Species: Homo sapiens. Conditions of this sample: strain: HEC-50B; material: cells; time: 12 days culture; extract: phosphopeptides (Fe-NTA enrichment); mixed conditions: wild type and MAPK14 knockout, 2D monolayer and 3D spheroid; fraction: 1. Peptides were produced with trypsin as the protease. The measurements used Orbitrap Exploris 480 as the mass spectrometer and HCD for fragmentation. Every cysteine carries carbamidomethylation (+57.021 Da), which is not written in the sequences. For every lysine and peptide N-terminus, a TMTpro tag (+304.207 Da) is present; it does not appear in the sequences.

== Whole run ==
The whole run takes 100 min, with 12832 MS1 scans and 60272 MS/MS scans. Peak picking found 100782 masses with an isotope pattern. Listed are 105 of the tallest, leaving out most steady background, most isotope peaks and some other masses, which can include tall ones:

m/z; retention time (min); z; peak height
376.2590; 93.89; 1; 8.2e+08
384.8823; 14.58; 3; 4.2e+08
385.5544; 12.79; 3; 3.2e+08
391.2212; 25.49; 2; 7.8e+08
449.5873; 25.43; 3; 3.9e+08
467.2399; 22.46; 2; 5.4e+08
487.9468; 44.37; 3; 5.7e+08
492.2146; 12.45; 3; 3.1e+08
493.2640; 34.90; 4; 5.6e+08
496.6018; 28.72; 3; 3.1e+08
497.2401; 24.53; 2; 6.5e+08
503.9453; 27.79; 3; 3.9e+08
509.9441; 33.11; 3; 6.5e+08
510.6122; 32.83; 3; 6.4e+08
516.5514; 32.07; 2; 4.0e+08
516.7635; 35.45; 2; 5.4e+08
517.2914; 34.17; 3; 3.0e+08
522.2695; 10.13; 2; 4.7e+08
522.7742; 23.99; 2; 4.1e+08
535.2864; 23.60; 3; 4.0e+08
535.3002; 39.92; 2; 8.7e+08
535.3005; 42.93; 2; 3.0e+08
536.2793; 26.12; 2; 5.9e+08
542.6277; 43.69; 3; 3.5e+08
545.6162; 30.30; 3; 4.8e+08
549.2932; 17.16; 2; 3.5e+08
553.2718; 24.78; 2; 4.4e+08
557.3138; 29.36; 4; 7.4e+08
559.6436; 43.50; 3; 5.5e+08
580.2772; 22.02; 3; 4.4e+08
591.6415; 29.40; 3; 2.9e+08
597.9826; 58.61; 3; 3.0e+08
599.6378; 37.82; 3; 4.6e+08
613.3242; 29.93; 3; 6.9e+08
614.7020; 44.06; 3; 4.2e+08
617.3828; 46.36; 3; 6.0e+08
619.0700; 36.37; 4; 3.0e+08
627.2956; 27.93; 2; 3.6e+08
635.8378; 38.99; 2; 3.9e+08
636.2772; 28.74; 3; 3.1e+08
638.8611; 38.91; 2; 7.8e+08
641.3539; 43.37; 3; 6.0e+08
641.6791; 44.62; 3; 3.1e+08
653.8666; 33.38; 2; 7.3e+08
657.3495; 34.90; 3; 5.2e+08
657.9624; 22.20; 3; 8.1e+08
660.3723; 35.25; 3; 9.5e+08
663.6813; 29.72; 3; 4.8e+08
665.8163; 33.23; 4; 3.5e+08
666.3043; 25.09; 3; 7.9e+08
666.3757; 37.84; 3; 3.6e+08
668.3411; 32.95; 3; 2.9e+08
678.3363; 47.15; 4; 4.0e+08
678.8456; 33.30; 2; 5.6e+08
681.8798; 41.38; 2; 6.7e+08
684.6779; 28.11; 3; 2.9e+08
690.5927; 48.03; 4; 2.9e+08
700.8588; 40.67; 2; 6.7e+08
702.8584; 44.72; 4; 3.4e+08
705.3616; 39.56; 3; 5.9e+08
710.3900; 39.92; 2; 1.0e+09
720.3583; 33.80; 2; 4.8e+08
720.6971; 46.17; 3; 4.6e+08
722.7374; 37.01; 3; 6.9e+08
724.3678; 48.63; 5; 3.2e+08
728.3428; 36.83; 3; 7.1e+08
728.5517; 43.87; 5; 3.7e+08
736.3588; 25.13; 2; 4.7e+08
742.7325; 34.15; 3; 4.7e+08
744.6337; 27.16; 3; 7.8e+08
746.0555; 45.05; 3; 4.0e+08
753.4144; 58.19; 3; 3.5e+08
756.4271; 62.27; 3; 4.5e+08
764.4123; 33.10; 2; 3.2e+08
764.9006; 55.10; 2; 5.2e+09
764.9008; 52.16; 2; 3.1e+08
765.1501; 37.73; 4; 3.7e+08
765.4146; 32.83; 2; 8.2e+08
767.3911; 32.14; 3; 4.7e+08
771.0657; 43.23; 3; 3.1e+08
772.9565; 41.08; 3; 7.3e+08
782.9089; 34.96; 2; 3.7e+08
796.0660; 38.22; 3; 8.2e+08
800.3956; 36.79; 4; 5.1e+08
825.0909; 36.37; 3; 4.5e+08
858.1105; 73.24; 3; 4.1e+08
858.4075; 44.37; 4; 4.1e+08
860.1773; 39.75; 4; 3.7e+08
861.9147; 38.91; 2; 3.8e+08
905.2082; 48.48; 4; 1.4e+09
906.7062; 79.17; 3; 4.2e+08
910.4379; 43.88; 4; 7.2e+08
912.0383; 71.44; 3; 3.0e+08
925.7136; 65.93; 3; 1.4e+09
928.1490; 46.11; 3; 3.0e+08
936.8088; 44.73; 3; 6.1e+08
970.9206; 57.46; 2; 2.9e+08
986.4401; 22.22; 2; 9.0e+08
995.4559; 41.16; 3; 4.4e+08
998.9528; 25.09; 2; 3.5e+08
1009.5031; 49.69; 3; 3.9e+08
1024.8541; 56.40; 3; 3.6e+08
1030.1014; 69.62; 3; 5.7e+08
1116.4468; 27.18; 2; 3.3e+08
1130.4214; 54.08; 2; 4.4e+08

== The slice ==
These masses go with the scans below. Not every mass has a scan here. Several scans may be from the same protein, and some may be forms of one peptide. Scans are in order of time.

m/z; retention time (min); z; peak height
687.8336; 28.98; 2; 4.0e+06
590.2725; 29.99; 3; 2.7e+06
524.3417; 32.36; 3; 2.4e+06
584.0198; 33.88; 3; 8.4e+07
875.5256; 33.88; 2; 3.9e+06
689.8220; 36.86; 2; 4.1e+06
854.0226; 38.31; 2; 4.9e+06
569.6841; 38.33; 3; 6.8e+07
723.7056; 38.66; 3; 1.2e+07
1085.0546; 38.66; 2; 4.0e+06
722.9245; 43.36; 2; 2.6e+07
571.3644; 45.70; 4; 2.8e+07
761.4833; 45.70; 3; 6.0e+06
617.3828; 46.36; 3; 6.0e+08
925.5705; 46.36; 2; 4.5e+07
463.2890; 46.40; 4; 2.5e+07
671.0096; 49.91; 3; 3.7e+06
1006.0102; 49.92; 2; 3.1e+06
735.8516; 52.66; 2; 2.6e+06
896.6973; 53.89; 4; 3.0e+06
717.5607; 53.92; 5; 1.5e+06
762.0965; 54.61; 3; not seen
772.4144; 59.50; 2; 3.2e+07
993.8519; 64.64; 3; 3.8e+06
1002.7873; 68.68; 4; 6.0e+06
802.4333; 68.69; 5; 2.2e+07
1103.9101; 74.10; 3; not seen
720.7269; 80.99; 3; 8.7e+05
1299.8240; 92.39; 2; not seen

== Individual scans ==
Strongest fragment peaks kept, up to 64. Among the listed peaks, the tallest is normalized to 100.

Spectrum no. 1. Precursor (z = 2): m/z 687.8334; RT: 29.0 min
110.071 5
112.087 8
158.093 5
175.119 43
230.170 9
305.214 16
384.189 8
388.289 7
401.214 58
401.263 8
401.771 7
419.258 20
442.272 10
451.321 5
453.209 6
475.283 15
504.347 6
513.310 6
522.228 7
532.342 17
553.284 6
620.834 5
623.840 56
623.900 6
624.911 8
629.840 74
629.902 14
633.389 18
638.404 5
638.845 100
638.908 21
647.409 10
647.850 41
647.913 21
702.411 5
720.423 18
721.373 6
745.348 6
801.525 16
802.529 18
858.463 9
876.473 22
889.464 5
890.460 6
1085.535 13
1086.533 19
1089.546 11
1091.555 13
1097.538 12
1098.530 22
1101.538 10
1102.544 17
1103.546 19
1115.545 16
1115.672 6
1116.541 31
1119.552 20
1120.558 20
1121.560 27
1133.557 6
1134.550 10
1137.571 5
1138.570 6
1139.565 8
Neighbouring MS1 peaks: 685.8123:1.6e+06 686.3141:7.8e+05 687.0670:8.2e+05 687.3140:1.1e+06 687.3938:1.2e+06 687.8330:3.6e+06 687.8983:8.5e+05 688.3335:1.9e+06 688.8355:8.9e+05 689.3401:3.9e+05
Peak assignments: 175.119 is y1, 401.214 is y3, 419.258 is b1, 532.342 is b2, 633.389 is b3, 720.423 is b4, 158.093 is y1-NH3, 384.189 is y3-NH3, 745.348 is y7-H3PO4, 702.411 is b4-H2O, 876.473 is b6-H3PO4, 504.347 is a2, 638.845 is precursor-H3PO4++, 112.087 is R-NH3 immonium, 305.214 is whole tag
Shortlist:
1. NITSSS[Phospho]PER - probable, 90%
2. NITSS[Phospho]SPER - outside chance, 5%
Too few site-determining ions to place the modification firmly.
Source protein: Centriole and centriolar satellite protein OFD1 (OFD1, O75665)

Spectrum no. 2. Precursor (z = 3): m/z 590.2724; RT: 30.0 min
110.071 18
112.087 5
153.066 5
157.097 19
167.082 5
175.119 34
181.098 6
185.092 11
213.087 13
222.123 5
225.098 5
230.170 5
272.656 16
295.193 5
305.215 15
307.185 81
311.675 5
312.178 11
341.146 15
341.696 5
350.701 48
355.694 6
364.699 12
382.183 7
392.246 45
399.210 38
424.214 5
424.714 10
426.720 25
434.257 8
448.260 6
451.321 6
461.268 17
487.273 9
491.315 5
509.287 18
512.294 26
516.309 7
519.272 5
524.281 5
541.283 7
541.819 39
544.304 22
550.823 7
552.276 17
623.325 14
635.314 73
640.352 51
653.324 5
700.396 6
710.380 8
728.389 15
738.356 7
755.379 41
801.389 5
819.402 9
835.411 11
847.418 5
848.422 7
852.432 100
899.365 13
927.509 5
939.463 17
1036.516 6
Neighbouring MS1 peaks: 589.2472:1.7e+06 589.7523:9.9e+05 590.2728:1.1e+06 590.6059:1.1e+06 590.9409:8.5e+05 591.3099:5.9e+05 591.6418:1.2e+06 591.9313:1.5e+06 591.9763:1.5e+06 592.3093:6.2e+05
Peak assignments: 175.119 is y1, 312.178 is y2, 399.210 is y3, 512.294 is y4, 640.352 is y5, 755.379 is y6, 852.432 is y7, 426.720 is y7++, 939.463 is y8, 1036.516 is y9, 392.246 is b1, 552.276 is b2, 382.183 is y3-NH3, 623.325 is y5-NH3, 311.675 is y5-H2O++, 738.356 is y6-NH3, 835.411 is y7-NH3, 635.314 is b3-H3PO4, 819.402 is b5-H3PO4, 899.365 is b5-H2O, 524.281 is a2, 157.097 is int(PS-CO), 167.082 is int(PS-H2O), 185.092 is int(PS), 213.087 is int(PD), 225.098 is int(SH), 341.146 is int(PDQ), 110.071 is H immonium, 112.087 is R-NH3 immonium, 305.215 is whole tag
Shortlist:
1. SCT[Phospho]PSPDQISHR - secure, 98%
Source protein: Zinc finger CCCH-type antiviral protein 1 (ZC3HAV1, Q7Z2W4)

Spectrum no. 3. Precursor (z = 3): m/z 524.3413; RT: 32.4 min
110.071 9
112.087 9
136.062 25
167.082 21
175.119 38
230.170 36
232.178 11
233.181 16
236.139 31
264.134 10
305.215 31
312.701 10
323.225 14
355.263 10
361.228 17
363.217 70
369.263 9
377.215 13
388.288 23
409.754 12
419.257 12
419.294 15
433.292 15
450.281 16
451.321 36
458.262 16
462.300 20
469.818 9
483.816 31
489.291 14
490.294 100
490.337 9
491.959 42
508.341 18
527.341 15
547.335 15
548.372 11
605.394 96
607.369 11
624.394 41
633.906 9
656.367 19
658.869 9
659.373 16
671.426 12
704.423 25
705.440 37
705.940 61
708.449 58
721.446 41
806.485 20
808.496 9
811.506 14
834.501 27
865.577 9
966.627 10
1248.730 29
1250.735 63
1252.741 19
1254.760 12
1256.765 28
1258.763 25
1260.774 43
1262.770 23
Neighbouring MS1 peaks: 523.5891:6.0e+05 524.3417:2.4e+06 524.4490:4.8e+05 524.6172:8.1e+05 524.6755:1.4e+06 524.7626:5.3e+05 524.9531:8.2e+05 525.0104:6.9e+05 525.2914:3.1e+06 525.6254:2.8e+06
Peak assignments: 451.321 is y1, 508.341 is y2, 605.394 is y3, 834.501 is y6, 369.263 is b1++, 865.577 is b3, 433.292 is b3++, 966.627 is b4, 483.816 is b4++, 305.215 is whole tag
Shortlist:
1. KGATPGK - secure, 99%
Source protein: Nucleolin (NCL, P19338)

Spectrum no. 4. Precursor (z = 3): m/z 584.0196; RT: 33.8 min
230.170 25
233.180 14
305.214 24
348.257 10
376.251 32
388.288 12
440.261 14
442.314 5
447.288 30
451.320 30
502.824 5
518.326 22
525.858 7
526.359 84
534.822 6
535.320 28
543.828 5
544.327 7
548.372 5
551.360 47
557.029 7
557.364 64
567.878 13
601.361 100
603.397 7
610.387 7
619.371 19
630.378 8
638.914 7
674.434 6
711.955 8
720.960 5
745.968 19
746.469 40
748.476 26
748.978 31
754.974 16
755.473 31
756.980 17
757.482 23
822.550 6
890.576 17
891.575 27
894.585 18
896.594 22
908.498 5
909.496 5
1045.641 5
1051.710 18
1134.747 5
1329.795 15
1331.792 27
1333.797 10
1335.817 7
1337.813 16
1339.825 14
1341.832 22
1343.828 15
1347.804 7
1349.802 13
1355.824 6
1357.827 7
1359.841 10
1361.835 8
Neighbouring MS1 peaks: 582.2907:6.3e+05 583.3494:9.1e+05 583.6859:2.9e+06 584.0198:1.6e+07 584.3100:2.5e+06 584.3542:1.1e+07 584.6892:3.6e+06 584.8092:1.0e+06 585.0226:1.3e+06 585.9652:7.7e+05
Peak assignments: 451.320 is y1, 442.314 is y2++, 1051.710 is y4, 526.359 is y4++, 376.251 is b1, 447.288 is b2, 518.326 is b3, 1134.747 is y5-H3PO4, 567.878 is y5-H3PO4++, 603.397 is y6-H3PO4++, 638.914 is y7-H3PO4++, 601.361 is b4-H3PO4, 348.257 is a1, 551.360 is precursor-H3PO4+++, 305.214 is whole tag
Shortlist:
1. AAAT[Phospho]PAKK - secure, 99%
Source protein: Nucleolin (NCL, P19338)

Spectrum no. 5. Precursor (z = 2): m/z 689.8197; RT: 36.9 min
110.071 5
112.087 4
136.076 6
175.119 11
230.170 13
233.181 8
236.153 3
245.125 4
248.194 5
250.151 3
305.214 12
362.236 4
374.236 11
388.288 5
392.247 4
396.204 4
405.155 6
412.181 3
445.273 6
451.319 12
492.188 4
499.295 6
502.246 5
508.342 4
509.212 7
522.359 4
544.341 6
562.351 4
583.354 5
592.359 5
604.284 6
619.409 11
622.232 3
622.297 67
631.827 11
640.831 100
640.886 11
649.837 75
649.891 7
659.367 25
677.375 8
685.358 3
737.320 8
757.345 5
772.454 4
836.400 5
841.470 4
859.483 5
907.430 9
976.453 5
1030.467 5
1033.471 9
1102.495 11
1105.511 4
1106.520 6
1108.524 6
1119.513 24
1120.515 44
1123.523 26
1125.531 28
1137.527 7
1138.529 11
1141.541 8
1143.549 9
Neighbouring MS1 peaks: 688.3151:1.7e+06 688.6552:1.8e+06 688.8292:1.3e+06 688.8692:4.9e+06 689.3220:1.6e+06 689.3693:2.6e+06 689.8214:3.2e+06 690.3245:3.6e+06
Peak assignments: 175.119 is y1, 509.212 is y4, 622.297 is y5, 737.320 is y6, 836.400 is y7, 907.430 is y8, 757.345 is b4, 245.125 is y2-NH3, 405.155 is y3-NH3, 492.188 is y4-NH3, 604.284 is y5-H2O, 445.273 is b2-H3PO4, 544.341 is b3-H3PO4, 659.367 is b4-H3PO4, 772.454 is b5-H3PO4, 859.483 is b6-H3PO4, 640.831 is precursor-H3PO4++, 112.087 is R-NH3 immonium, 305.214 is whole tag
Shortlist:
1. S[Phospho]AVDLSCSR - secure, 99%
Source protein: Plakophilin-3 (PKP3, Q9Y446)

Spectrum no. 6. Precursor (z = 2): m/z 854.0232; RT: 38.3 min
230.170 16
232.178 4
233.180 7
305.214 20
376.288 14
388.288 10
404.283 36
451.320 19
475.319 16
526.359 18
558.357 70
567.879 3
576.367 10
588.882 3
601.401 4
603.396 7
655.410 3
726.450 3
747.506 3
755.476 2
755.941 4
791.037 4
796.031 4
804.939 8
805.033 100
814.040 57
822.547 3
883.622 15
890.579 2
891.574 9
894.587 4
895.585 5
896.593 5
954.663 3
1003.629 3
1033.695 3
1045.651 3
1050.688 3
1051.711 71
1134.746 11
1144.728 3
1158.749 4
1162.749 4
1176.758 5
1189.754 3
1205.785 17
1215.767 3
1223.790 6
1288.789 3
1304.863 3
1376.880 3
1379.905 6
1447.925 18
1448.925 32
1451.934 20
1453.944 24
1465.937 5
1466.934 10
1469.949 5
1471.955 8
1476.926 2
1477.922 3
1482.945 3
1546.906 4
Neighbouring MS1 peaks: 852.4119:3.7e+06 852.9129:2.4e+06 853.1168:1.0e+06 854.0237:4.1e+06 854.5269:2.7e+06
Peak assignments: 451.320 is y1, 883.622 is y2, 954.663 is y3, 1051.711 is y4, 526.359 is y4++, 404.283 is b1, 475.319 is b2, 1033.695 is y4-H2O, 1134.746 is y5-H3PO4, 567.879 is y5-H3PO4++, 1205.785 is y6-H3PO4, 603.396 is y6-H3PO4++, 558.357 is b3-H3PO4, 655.410 is b4-H3PO4, 726.450 is b5-H3PO4, 1158.749 is b6-H3PO4, 376.288 is a1, 805.033 is precursor-H3PO4++, 601.401 is int(PAK), 305.214 is whole tag
Shortlist:
1. VAT[Phospho]PAKK - secure, 99%
Source protein: Nucleolin (NCL, P19338)

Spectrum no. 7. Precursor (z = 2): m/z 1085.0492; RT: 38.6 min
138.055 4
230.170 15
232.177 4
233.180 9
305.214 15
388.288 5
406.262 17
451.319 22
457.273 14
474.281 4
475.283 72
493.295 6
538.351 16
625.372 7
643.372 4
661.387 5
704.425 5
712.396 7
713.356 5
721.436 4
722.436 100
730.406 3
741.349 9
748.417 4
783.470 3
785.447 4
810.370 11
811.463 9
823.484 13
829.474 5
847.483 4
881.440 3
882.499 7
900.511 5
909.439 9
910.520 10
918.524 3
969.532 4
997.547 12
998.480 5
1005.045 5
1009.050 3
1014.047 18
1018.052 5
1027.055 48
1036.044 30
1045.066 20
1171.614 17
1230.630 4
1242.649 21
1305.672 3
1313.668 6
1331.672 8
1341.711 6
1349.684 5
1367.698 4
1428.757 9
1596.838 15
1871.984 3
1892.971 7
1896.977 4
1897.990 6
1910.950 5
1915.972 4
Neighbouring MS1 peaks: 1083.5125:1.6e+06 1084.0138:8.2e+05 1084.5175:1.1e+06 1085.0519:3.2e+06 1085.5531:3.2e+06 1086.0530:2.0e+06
Peak assignments: 451.319 is y1, 538.351 is y2, 722.436 is y4, 823.484 is y5, 910.520 is y6, 997.547 is y7, 1171.614 is y9, 1242.649 is y10, 1341.711 is y11, 1428.757 is y12, 1596.838 is y14, 406.262 is b1, 741.349 is b4, 998.480 is b7, 704.425 is y4-H2O, 475.283 is b2-H3PO4, 643.372 is b4-H3PO4, 730.406 is b5-H3PO4, 810.370 is b5-H2O, 829.474 is b6-H3PO4, 909.439 is b6-H2O, 900.511 is b7-H3PO4, 1349.684 is b12-H3PO4, 713.356 is a4, 305.214 is whole tag
Shortlist:
1. TS[Phospho]PASVASSSSTPSSK - secure, 99%
Source protein: Transducin-like enhancer protein 3 (TLE3, Q04726)

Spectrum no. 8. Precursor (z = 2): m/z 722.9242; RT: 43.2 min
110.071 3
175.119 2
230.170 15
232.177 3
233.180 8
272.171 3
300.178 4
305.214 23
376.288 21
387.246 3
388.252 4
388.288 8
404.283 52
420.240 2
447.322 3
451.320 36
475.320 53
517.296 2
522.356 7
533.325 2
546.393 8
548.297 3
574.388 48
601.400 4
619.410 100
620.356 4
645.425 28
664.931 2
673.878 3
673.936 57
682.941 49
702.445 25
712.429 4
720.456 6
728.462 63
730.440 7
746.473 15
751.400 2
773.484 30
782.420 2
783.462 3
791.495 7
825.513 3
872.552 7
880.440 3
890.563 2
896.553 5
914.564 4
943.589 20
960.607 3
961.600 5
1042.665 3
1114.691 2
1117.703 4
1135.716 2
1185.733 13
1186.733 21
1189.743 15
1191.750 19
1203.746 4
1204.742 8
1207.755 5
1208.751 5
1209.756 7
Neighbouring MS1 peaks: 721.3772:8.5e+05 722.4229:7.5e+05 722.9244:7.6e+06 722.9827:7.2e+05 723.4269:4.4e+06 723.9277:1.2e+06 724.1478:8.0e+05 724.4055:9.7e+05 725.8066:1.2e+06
Peak assignments: 451.320 is y1, 522.356 is y2, 619.410 is y3, 404.283 is b1, 475.320 is b2, 574.388 is b3, 645.425 is b4, 601.400 is y3-H2O, 702.445 is y4-H3PO4, 782.420 is y4-H2O, 773.484 is y5-H3PO4, 387.246 is y5-H3PO4++, 872.552 is y6-H3PO4, 943.589 is y7-H3PO4, 728.462 is b5-H3PO4, 825.513 is b6-H3PO4, 896.553 is b7-H3PO4, 376.288 is a1, 447.322 is a2, 546.393 is a3, 673.936 is precursor-H3PO4++, 305.214 is whole tag
Shortlist:
1. VAVAT[Phospho]PAK - secure, 99%
Source protein: Nucleolin (NCL, P19338)

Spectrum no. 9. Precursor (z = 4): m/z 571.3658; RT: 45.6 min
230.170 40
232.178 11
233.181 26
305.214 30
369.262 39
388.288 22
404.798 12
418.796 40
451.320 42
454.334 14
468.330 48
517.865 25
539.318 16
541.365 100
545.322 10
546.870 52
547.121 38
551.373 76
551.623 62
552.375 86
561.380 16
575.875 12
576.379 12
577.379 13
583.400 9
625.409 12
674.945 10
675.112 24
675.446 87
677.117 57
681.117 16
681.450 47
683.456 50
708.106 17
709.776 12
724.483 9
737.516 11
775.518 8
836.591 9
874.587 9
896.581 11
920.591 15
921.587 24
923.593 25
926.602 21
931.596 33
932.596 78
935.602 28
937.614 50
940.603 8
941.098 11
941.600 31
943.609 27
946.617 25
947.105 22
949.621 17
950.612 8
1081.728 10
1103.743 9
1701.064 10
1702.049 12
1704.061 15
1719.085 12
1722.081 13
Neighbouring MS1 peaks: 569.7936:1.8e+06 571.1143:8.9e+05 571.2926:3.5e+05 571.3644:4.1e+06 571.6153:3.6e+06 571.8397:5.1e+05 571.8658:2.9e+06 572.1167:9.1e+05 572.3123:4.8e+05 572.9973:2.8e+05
Peak assignments: 451.320 is y1, 1081.728 is y4, 541.365 is y4++, 737.516 is b1, 369.262 is b1++, 836.591 is b2, 418.796 is b2++, 468.330 is b3++, 517.865 is b4++, 575.875 is y5-H3PO4++, 625.409 is y6-H3PO4++, 674.945 is y7-H3PO4++, 724.483 is y8-H3PO4++, 1103.743 is b5-H3PO4, 552.375 is b5-H3PO4++, 546.870 is precursor-H3PO4++++, 305.214 is whole tag, 547.121 is precursor-H3PO4++++ isotope, 576.379 is y5-H3PO4++ isotope
Shortlist:
1. KVVVS[Phospho]PTKK - secure, 99%
Source protein: Nucleolin (NCL, P19338)

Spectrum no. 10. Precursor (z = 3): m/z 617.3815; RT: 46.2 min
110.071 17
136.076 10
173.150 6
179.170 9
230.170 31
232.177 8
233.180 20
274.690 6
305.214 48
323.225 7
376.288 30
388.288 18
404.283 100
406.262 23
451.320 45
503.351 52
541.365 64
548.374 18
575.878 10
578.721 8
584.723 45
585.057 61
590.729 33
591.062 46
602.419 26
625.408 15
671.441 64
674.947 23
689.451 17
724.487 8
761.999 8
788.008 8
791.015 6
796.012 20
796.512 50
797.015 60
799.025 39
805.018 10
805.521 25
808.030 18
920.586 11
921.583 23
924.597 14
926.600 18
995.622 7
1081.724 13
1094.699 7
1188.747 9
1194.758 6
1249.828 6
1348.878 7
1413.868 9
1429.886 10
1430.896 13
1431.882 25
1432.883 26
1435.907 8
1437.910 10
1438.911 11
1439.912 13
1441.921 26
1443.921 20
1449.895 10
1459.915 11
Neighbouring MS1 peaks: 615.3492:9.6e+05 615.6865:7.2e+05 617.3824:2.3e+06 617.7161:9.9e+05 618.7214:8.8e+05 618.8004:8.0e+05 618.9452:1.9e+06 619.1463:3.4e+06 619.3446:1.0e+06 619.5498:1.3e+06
Relative to scan 9, this peptide measures about 432.31 Da lighter. Shared peaks include that scan's y1, y4 and y4++. Shifted by that mass: scan 9's b2 to 404.283 (b1 here).
Peak assignments: 451.320 is y1, 1081.724 is y4, 541.365 is y4++, 404.283 is b1, 503.351 is b2, 602.419 is b3, 575.878 is y5-H3PO4++, 625.408 is y6-H3PO4++, 1348.878 is y7-H3PO4, 674.947 is y7-H3PO4++, 671.441 is b4-H3PO4, 376.288 is a1, 584.723 is precursor-H3PO4+++, 305.214 is whole tag, 585.057 is precursor-H3PO4+++ isotope
Shortlist:
1. VVVS[Phospho]PTKK - secure, 99%
Source protein: Nucleolin (NCL, P19338)

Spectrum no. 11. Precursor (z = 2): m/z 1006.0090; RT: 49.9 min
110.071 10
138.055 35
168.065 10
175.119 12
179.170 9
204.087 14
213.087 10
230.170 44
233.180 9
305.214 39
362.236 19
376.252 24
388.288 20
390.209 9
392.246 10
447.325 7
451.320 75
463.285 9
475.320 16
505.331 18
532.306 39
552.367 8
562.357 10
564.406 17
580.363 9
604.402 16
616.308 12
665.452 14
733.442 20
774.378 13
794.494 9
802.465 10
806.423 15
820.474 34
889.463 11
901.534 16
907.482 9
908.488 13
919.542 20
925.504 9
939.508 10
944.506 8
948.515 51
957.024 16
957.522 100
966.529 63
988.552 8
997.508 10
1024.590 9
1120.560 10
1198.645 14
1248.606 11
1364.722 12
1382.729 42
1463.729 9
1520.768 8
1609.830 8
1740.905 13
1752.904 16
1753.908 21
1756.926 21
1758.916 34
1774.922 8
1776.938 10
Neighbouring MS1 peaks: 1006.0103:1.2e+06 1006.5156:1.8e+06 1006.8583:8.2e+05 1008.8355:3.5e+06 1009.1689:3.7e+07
Peak assignments: 451.320 is y1, 564.406 is y2, 665.452 is y3, 794.494 is y4, 1024.590 is y6, 362.236 is b1, 475.320 is b2, 562.357 is b3, 806.423 is b5, 889.463 is b6-H3PO4, 447.325 is a2, 957.024 is precursor-H3PO4++, 305.214 is whole tag
Shortlist:
1. GLSEDT[Phospho]TEETLK - probable, 85%
2. GLSEDTT[Phospho]EETLK - outside chance, 10%
Too few site-determining ions to place the modification firmly.
Source protein: Nucleolin (NCL, P19338)

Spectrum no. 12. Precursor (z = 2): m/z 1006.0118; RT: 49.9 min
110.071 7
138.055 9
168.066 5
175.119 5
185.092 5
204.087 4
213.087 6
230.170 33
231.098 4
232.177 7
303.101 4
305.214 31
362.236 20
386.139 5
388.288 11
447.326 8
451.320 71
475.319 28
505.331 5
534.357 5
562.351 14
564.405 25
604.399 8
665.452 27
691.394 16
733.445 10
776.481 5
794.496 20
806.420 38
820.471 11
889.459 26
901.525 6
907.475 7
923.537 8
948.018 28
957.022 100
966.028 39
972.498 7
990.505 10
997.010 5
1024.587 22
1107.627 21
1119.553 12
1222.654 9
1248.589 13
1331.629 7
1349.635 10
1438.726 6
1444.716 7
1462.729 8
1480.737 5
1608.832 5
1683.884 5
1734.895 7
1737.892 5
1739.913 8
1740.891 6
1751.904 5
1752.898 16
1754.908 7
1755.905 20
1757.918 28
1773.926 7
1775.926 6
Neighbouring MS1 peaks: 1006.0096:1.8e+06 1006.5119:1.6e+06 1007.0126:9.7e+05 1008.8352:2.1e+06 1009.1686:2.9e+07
The same precursor as scan 11 and at about the same time. Shared peaks include scan 11's b2, b3, b5, y1, y2, y3, y4 and y6.
Peak assignments: 451.320 is y1, 564.405 is y2, 665.452 is y3, 794.496 is y4, 923.537 is y5, 1024.587 is y6, 362.236 is b1, 475.319 is b2, 562.351 is b3, 691.394 is b4, 806.420 is b5, 776.481 is y4-H2O, 1107.627 is y7-H3PO4, 1222.654 is y8-H3PO4, 1438.726 is y10-H3PO4, 889.459 is b6-H3PO4, 990.505 is b7-H3PO4, 1119.553 is b8-H3PO4, 1248.589 is b9-H3PO4, 1349.635 is b10-H3PO4, 1462.729 is b11-H3PO4, 447.326 is a2, 534.357 is a3, 957.022 is precursor-H3PO4++, 997.010 is precursor-H2O++, 213.087 is int(TE-H2O), 231.098 is int(TE), 305.214 is whole tag
Shortlist:
1. GLSEDT[Phospho]TEETLK - uncertain, 60%
2. GLSEDTT[Phospho]EETLK - uncertain, 40%
Too few site-determining ions to place the modification firmly.
Source protein: Nucleolin (NCL, P19338)

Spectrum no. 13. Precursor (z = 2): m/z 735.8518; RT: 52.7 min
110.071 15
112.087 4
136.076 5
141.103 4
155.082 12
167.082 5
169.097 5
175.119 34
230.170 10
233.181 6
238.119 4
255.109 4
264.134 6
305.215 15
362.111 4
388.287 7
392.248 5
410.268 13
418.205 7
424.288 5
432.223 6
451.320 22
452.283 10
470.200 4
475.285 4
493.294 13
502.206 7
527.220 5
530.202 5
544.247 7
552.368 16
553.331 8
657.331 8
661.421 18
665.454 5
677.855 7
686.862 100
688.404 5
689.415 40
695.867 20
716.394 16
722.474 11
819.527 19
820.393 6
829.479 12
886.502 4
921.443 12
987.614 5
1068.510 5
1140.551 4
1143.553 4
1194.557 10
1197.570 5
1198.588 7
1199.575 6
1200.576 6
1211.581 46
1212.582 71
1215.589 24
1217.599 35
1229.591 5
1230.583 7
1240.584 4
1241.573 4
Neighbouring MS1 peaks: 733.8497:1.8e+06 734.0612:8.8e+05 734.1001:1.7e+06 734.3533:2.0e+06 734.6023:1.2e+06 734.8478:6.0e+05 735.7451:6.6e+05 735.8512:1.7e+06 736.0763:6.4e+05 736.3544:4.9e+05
Peak assignments: 175.119 is y1, 418.205 is y3, 452.283 is b1, 553.331 is b2, 716.394 is b3, 829.479 is b4, 886.502 is b5, 544.247 is y5-H3PO4, 657.331 is y6-H3PO4, 820.393 is y7-H3PO4, 921.443 is y8-H3PO4, 424.288 is a1, 688.404 is a3, 686.862 is precursor-H3PO4++, 112.087 is R-NH3 immonium, 136.076 is Y immonium, 305.215 is whole tag
Shortlist:
1. FTYLGS[Phospho]QDR - secure, 99%
Source protein: Zinc finger CCCH-type antiviral protein 1 (ZC3HAV1, Q7Z2W4)

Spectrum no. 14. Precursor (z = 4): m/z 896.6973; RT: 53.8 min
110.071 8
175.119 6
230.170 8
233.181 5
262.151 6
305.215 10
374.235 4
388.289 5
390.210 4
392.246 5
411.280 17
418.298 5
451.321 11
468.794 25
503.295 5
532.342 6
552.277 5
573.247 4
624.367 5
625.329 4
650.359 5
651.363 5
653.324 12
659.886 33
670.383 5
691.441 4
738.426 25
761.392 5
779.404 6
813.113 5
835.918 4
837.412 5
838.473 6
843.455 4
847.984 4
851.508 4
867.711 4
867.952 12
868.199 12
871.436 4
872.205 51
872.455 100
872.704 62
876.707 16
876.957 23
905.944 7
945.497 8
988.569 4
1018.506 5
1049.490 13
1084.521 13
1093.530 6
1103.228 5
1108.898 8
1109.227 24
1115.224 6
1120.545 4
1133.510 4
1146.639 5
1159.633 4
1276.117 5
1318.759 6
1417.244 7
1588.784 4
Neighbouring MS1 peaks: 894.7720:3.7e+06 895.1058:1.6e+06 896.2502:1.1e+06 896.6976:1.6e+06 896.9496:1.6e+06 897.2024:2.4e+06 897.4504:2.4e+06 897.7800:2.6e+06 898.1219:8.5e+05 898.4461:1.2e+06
Peak assignments: 451.321 is y1, 411.280 is y4++, 468.794 is y5++, 624.367 is y8++, 1318.759 is y9, 659.886 is y9++, 392.246 is b1, 552.277 is b2, 653.324 is b3, 837.412 is b5, 1049.490 is b7, 835.918 is b12++, 871.436 is b13++, 1133.510 is b17++, 691.441 is y3-NH3, 1417.244 is y23-H3PO4++, 905.944 is b14-H3PO4++, 1084.521 is b17-H3PO4++, 625.329 is a3, 872.205 is precursor-H3PO4++++, 110.071 is H immonium, 305.215 is whole tag, 872.455 is precursor-H3PO4++++ isotope, 872.704 is precursor-H3PO4++++ 2nd isotope
Shortlist:
1. SCTPSPDQISHRAS[Phospho]LEDAPVDDLTRK - secure, 98%
Source protein: Zinc finger CCCH-type antiviral protein 1 (ZC3HAV1, Q7Z2W4)

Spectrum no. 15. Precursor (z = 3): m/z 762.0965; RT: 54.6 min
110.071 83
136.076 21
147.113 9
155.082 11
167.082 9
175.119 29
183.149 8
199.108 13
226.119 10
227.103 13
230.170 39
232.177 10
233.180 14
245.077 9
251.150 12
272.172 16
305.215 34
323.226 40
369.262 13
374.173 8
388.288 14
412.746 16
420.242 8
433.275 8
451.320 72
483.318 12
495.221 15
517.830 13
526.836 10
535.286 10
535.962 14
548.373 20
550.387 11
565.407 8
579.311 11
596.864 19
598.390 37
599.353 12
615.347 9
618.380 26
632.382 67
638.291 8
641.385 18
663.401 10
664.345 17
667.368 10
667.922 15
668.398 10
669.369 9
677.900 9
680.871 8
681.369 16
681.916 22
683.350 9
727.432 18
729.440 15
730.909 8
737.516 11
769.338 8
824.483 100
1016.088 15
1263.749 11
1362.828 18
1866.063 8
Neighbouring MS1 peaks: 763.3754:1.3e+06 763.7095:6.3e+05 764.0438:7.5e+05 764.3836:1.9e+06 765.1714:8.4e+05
Peak assignments: 451.320 is y1, 598.390 is y2, 727.432 is y3, 824.483 is y4, 412.746 is y4++, 737.516 is b1, 369.262 is b1++, 483.318 is b3++, 681.369 is b7++, 730.909 is b8++, 517.830 is b4-H3PO4++, 596.864 is b6-H3PO4++, 1263.749 is b7-H3PO4, 632.382 is b7-H3PO4++, 1362.828 is b8-H3PO4, 681.916 is b8-H3PO4++, 729.440 is precursor-H3PO4+++, 374.173 is int(PEF), 305.215 is whole tag
Shortlist:
1. KVES[Phospho]TGAVPEFK - favoured, 75%
2. KVEST[Phospho]GAVPEFK - outside chance, 20%
Too few site-determining ions to place the modification firmly.
Source protein: Hydroxysteroid dehydrogenase-like protein 2 (HSDL2, Q6YN16)

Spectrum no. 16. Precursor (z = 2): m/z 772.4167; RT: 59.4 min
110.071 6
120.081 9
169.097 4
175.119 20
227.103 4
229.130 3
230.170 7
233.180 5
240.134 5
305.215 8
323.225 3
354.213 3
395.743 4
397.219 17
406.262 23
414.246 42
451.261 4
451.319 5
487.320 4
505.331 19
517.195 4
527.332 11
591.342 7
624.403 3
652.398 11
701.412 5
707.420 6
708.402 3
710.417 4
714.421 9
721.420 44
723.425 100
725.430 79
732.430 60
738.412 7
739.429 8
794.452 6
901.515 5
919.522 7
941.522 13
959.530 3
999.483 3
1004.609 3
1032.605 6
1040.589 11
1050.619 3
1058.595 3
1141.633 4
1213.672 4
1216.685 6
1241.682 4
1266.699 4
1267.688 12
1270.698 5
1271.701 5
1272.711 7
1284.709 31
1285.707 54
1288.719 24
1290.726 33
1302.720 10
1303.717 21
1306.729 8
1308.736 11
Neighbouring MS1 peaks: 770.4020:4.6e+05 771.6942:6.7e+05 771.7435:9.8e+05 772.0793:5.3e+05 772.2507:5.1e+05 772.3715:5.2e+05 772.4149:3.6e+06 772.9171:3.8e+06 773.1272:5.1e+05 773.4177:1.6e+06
Peak assignments: 175.119 is y1, 414.246 is y4, 527.332 is y5, 725.430 is y7, 406.262 is b1, 505.331 is b2, 652.398 is b3, 229.130 is y2-NH3, 397.219 is y4-NH3, 707.420 is y7-H2O, 708.402 is y7-NH3, 354.213 is y7-H2O++, 794.452 is y8-H3PO4, 941.522 is y9-H3PO4, 1040.589 is y10-H3PO4, 487.320 is b2-H2O, 721.420 is b4-H3PO4, 919.522 is b6-H3PO4, 999.483 is b6-H2O, 1032.605 is b7-H3PO4, 624.403 is a3, 723.425 is precursor-H3PO4++, 169.097 is int(PA), 240.134 is int(PAA), 120.081 is F immonium, 305.215 is whole tag
Shortlist:
1. TVFS[Phospho]PTLPAAR - secure, 99%
Source protein: Zinc finger CCCH-type antiviral protein 1 (ZC3HAV1, Q7Z2W4)

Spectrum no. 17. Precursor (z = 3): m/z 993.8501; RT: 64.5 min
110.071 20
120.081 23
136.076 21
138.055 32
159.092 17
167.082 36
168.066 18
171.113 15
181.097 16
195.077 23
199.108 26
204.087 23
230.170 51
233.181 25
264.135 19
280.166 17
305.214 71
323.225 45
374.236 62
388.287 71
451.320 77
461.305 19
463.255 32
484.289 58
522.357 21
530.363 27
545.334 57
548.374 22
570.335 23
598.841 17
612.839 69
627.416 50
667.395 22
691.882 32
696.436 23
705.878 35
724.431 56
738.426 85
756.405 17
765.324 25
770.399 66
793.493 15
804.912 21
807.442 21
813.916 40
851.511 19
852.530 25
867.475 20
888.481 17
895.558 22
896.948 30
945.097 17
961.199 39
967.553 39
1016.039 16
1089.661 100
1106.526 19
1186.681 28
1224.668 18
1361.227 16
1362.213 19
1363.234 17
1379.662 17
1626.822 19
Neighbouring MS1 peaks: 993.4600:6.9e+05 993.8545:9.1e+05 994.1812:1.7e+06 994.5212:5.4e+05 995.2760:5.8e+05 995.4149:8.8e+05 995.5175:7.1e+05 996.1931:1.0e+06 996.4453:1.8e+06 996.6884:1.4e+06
Peak assignments: none made
Shortlist: no peptide assigned

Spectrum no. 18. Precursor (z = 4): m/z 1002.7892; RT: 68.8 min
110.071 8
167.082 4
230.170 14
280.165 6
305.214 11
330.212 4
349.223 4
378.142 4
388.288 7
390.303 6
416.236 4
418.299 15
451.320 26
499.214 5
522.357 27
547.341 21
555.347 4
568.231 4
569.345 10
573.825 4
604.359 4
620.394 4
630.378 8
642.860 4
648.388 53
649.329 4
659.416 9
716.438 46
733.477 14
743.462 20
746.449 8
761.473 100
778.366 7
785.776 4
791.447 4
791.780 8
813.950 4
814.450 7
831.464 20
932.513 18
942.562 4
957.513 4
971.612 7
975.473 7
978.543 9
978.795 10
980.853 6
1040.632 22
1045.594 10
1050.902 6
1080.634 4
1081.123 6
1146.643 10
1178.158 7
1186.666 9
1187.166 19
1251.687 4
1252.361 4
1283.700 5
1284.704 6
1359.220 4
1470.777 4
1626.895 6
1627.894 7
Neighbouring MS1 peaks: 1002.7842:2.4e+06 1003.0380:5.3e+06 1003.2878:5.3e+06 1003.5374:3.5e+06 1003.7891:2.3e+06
Peak assignments: 451.320 is y1, 522.357 is y2, 659.416 is y3, 330.212 is y3++, 716.438 is y4, 831.464 is y5, 416.236 is y5++, 932.513 is y6, 1045.594 is y7, 1146.643 is y8, 573.825 is y8++, 1283.700 is y9, 1626.895 is y12, 813.950 is y12++, 1080.634 is y14++, 1186.666 is y16++, 791.447 is y16+++, 418.299 is b1, 547.341 is b2, 648.388 is b3, 761.473 is b4, 971.612 is b6, 1178.158 is y16-NH3++, 630.378 is b3-H2O, 743.462 is b4-H2O, 1040.632 is b7-H2O, 390.303 is a1, 620.394 is a3, 733.477 is a4, 942.562 is int(PDTKPV), 110.071 is H immonium, 305.214 is whole tag, 791.780 is y16+++ isotope, 814.450 is y12++ isotope, 1187.166 is y16++ isotope, 1284.704 is y9 isotope, 1627.894 is y12 isotope
Shortlist:
1. LETLPLSPGS[Phospho]GAEPDTKPVFHTLTN[Deamidated]GHAK - probable, 90%
Source protein: Hepatocyte nuclear factor 1-beta (HNF1B, P35680)

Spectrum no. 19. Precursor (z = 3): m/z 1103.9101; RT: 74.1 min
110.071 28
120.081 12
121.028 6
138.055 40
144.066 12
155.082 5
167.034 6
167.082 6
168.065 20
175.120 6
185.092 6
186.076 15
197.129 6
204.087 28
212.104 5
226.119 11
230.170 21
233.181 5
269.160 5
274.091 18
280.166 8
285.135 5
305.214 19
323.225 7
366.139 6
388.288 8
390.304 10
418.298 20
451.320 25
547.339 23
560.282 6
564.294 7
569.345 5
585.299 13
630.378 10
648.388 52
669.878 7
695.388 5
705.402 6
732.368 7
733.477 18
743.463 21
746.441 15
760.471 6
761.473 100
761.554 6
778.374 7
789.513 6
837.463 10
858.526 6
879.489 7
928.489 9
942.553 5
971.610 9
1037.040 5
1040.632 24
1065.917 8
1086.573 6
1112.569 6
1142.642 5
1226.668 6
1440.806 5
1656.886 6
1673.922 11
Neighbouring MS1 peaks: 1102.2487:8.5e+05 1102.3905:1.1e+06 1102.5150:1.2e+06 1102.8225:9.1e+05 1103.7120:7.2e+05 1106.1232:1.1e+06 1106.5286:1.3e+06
Relative to scan 18, this peptide measures about 698.42 Da lighter. The peaks in common include that scan's b1, b2, b3, b4 and b6. Moved by the same mass, divided by the ion's charge: that scan's y12 to 928.489 (y8 here), y16++ to 837.463 (y12++ here).
Peak assignments: 585.299 is y5, 732.368 is y6, 928.489 is y8, 1673.922 is y12, 837.463 is y12++, 1086.573 is y18++, 418.298 is b1, 547.339 is b2, 648.388 is b3, 761.473 is b4, 858.526 is b5, 971.610 is b6, 1656.886 is y12-NH3, 630.378 is b3-H2O, 743.463 is b4-H2O, 1040.632 is b7-H3PO4, 1142.642 is b17-H3PO4++, 390.304 is a1, 733.477 is a4, 155.082 is int(PG), 197.129 is int(PV), 285.135 is int(FH), 695.388 is int(PVFHTL), 746.441 is int(PDTK), 942.553 is int(PDTKPV), 110.071 is H immonium, 120.081 is F immonium, 305.214 is whole tag
Shortlist:
1. LETLPLS[Phospho]PGSGAEPDTKPVFHTLTN - probable, 90%
Source protein: Hepatocyte nuclear factor 1-beta (HNF1B, P35680)

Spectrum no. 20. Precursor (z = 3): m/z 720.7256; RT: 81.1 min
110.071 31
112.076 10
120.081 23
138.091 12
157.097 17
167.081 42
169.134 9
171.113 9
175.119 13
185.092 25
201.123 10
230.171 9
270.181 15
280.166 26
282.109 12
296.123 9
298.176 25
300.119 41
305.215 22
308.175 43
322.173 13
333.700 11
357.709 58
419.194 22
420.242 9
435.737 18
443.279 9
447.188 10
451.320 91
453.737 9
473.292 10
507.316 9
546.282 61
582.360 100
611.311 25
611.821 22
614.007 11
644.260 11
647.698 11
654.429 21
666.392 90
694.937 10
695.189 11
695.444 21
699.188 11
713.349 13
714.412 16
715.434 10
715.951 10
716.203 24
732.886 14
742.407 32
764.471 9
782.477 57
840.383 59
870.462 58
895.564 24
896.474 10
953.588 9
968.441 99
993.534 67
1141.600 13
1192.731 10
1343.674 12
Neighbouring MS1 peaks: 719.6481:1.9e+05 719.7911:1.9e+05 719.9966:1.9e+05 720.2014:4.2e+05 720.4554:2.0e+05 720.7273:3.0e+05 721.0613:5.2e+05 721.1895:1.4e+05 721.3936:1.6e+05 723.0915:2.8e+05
Peak assignments: 451.320 is y1, 582.360 is y2, 695.444 is y3, 782.477 is y4, 895.564 is y5, 1192.731 is y8, 420.242 is b1, 644.260 is b3, 840.383 is b5, 968.441 is b6, 764.471 is y4-H2O, 546.282 is b3-H3PO4, 742.407 is b5-H3PO4, 870.462 is b6-H3PO4, 280.166 is int(PSL-H2O), 298.176 is int(PSL), 305.215 is whole tag
Shortlist:
1. DGS[Phospho]PVQPSLLSLMK - secure, 99%
Source protein: Methylcytosine dioxygenase TET1 (TET1, Q8NFU7)

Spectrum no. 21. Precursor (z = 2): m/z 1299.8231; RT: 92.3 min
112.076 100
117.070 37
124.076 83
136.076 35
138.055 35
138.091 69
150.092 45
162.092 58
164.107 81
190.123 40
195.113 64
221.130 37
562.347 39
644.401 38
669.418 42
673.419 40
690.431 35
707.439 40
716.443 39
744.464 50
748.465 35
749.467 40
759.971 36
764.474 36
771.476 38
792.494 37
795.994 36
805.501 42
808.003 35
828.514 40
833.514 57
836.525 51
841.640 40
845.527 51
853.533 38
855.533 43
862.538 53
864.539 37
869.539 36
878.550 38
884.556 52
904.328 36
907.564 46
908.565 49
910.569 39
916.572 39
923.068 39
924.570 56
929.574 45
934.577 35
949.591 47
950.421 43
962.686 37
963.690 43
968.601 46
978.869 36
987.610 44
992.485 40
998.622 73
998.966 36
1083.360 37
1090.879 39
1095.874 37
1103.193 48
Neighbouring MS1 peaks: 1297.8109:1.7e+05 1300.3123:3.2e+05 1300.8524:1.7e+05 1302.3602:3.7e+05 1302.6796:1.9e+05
Peak assignments: 862.538 is y6, 744.464 is b5, 1103.193 is y14-H2O++
Shortlist:
1. AAVTPGKKAAATPAK - uncertain, 45%
Source protein: Nucleolin (NCL, P19338), if the peptide is right

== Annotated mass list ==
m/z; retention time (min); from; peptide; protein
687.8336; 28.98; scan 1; NITSSS[Phospho]PER (site uncertain); OFD1
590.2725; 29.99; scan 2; SCT[Phospho]PSPDQISHR; ZC3HAV1
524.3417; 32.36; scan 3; KGATPGK; NCL
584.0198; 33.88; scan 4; AAAT[Phospho]PAKK; NCL
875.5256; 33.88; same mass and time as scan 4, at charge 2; AAAT[Phospho]PAKK; NCL
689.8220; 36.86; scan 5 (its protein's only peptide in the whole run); S[Phospho]AVDLSCSR; PKP3 (rests on one peptide)
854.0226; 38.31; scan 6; VAT[Phospho]PAKK; NCL
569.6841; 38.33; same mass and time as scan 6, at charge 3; VAT[Phospho]PAKK; NCL
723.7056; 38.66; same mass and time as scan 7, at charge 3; TS[Phospho]PASVASSSSTPSSK; TLE3
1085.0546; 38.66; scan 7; TS[Phospho]PASVASSSSTPSSK; TLE3
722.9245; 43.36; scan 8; VAVAT[Phospho]PAK; NCL
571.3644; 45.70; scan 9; KVVVS[Phospho]PTKK; NCL
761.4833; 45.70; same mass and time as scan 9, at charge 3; KVVVS[Phospho]PTKK; NCL
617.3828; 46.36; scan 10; VVVS[Phospho]PTKK; NCL
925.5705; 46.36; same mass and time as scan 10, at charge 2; VVVS[Phospho]PTKK; NCL
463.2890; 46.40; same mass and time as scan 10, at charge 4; VVVS[Phospho]PTKK; NCL
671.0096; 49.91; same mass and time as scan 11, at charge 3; GLSEDT[Phospho]TEETLK (site uncertain); NCL
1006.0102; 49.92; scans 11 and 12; GLSEDT[Phospho]TEETLK (site uncertain); NCL
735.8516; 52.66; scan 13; FTYLGS[Phospho]QDR; ZC3HAV1
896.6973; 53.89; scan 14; SCTPSPDQISHRAS[Phospho]LEDAPVDDLTRK; ZC3HAV1
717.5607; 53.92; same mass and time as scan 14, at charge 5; SCTPSPDQISHRAS[Phospho]LEDAPVDDLTRK; ZC3HAV1
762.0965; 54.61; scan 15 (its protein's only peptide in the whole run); KVES[Phospho]TGAVPEFK (site uncertain); HSDL2 (rests on one peptide)
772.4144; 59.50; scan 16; TVFS[Phospho]PTLPAAR; ZC3HAV1
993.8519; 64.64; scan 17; unknown; -
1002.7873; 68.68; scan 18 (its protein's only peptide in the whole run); LETLPLSPGS[Phospho]GAEPDTKPVFHTLTN[Deamidated]GHAK; HNF1B (rests on one peptide)
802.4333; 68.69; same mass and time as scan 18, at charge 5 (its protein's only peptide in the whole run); LETLPLSPGS[Phospho]GAEPDTKPVFHTLTN[Deamidated]GHAK; HNF1B (rests on one peptide)
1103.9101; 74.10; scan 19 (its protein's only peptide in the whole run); LETLPLS[Phospho]PGSGAEPDTKPVFHTLTN; HNF1B (rests on one peptide)
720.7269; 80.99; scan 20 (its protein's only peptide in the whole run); DGS[Phospho]PVQPSLLSLMK; TET1 (rests on one peptide)
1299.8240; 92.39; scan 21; AAVTPGKKAAATPAK (only a guess); NCL, if the peptide is right

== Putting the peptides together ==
- Scans 2, 13, 14 and 16: 4 peptides of Zinc finger CCCH-type antiviral protein 1 (ZC3HAV1, Q7Z2W4). These scans cover residues 271-305 and 375-385 of its 902 residues.
- Scans 3, 4, 6, 8, 9, 10, 11 and 12: 7 peptides of Nucleolin (NCL, P19338). These scans cover residues 63-80, 89-96, 110-116 and 578-589 of its 710 residues. Scan 21 may belong here too.
- Scans 18 and 19: 2 peptides of Hepatocyte nuclear factor 1-beta (HNF1B, P35680). These scans cover residues 43-71 of its 557 residues.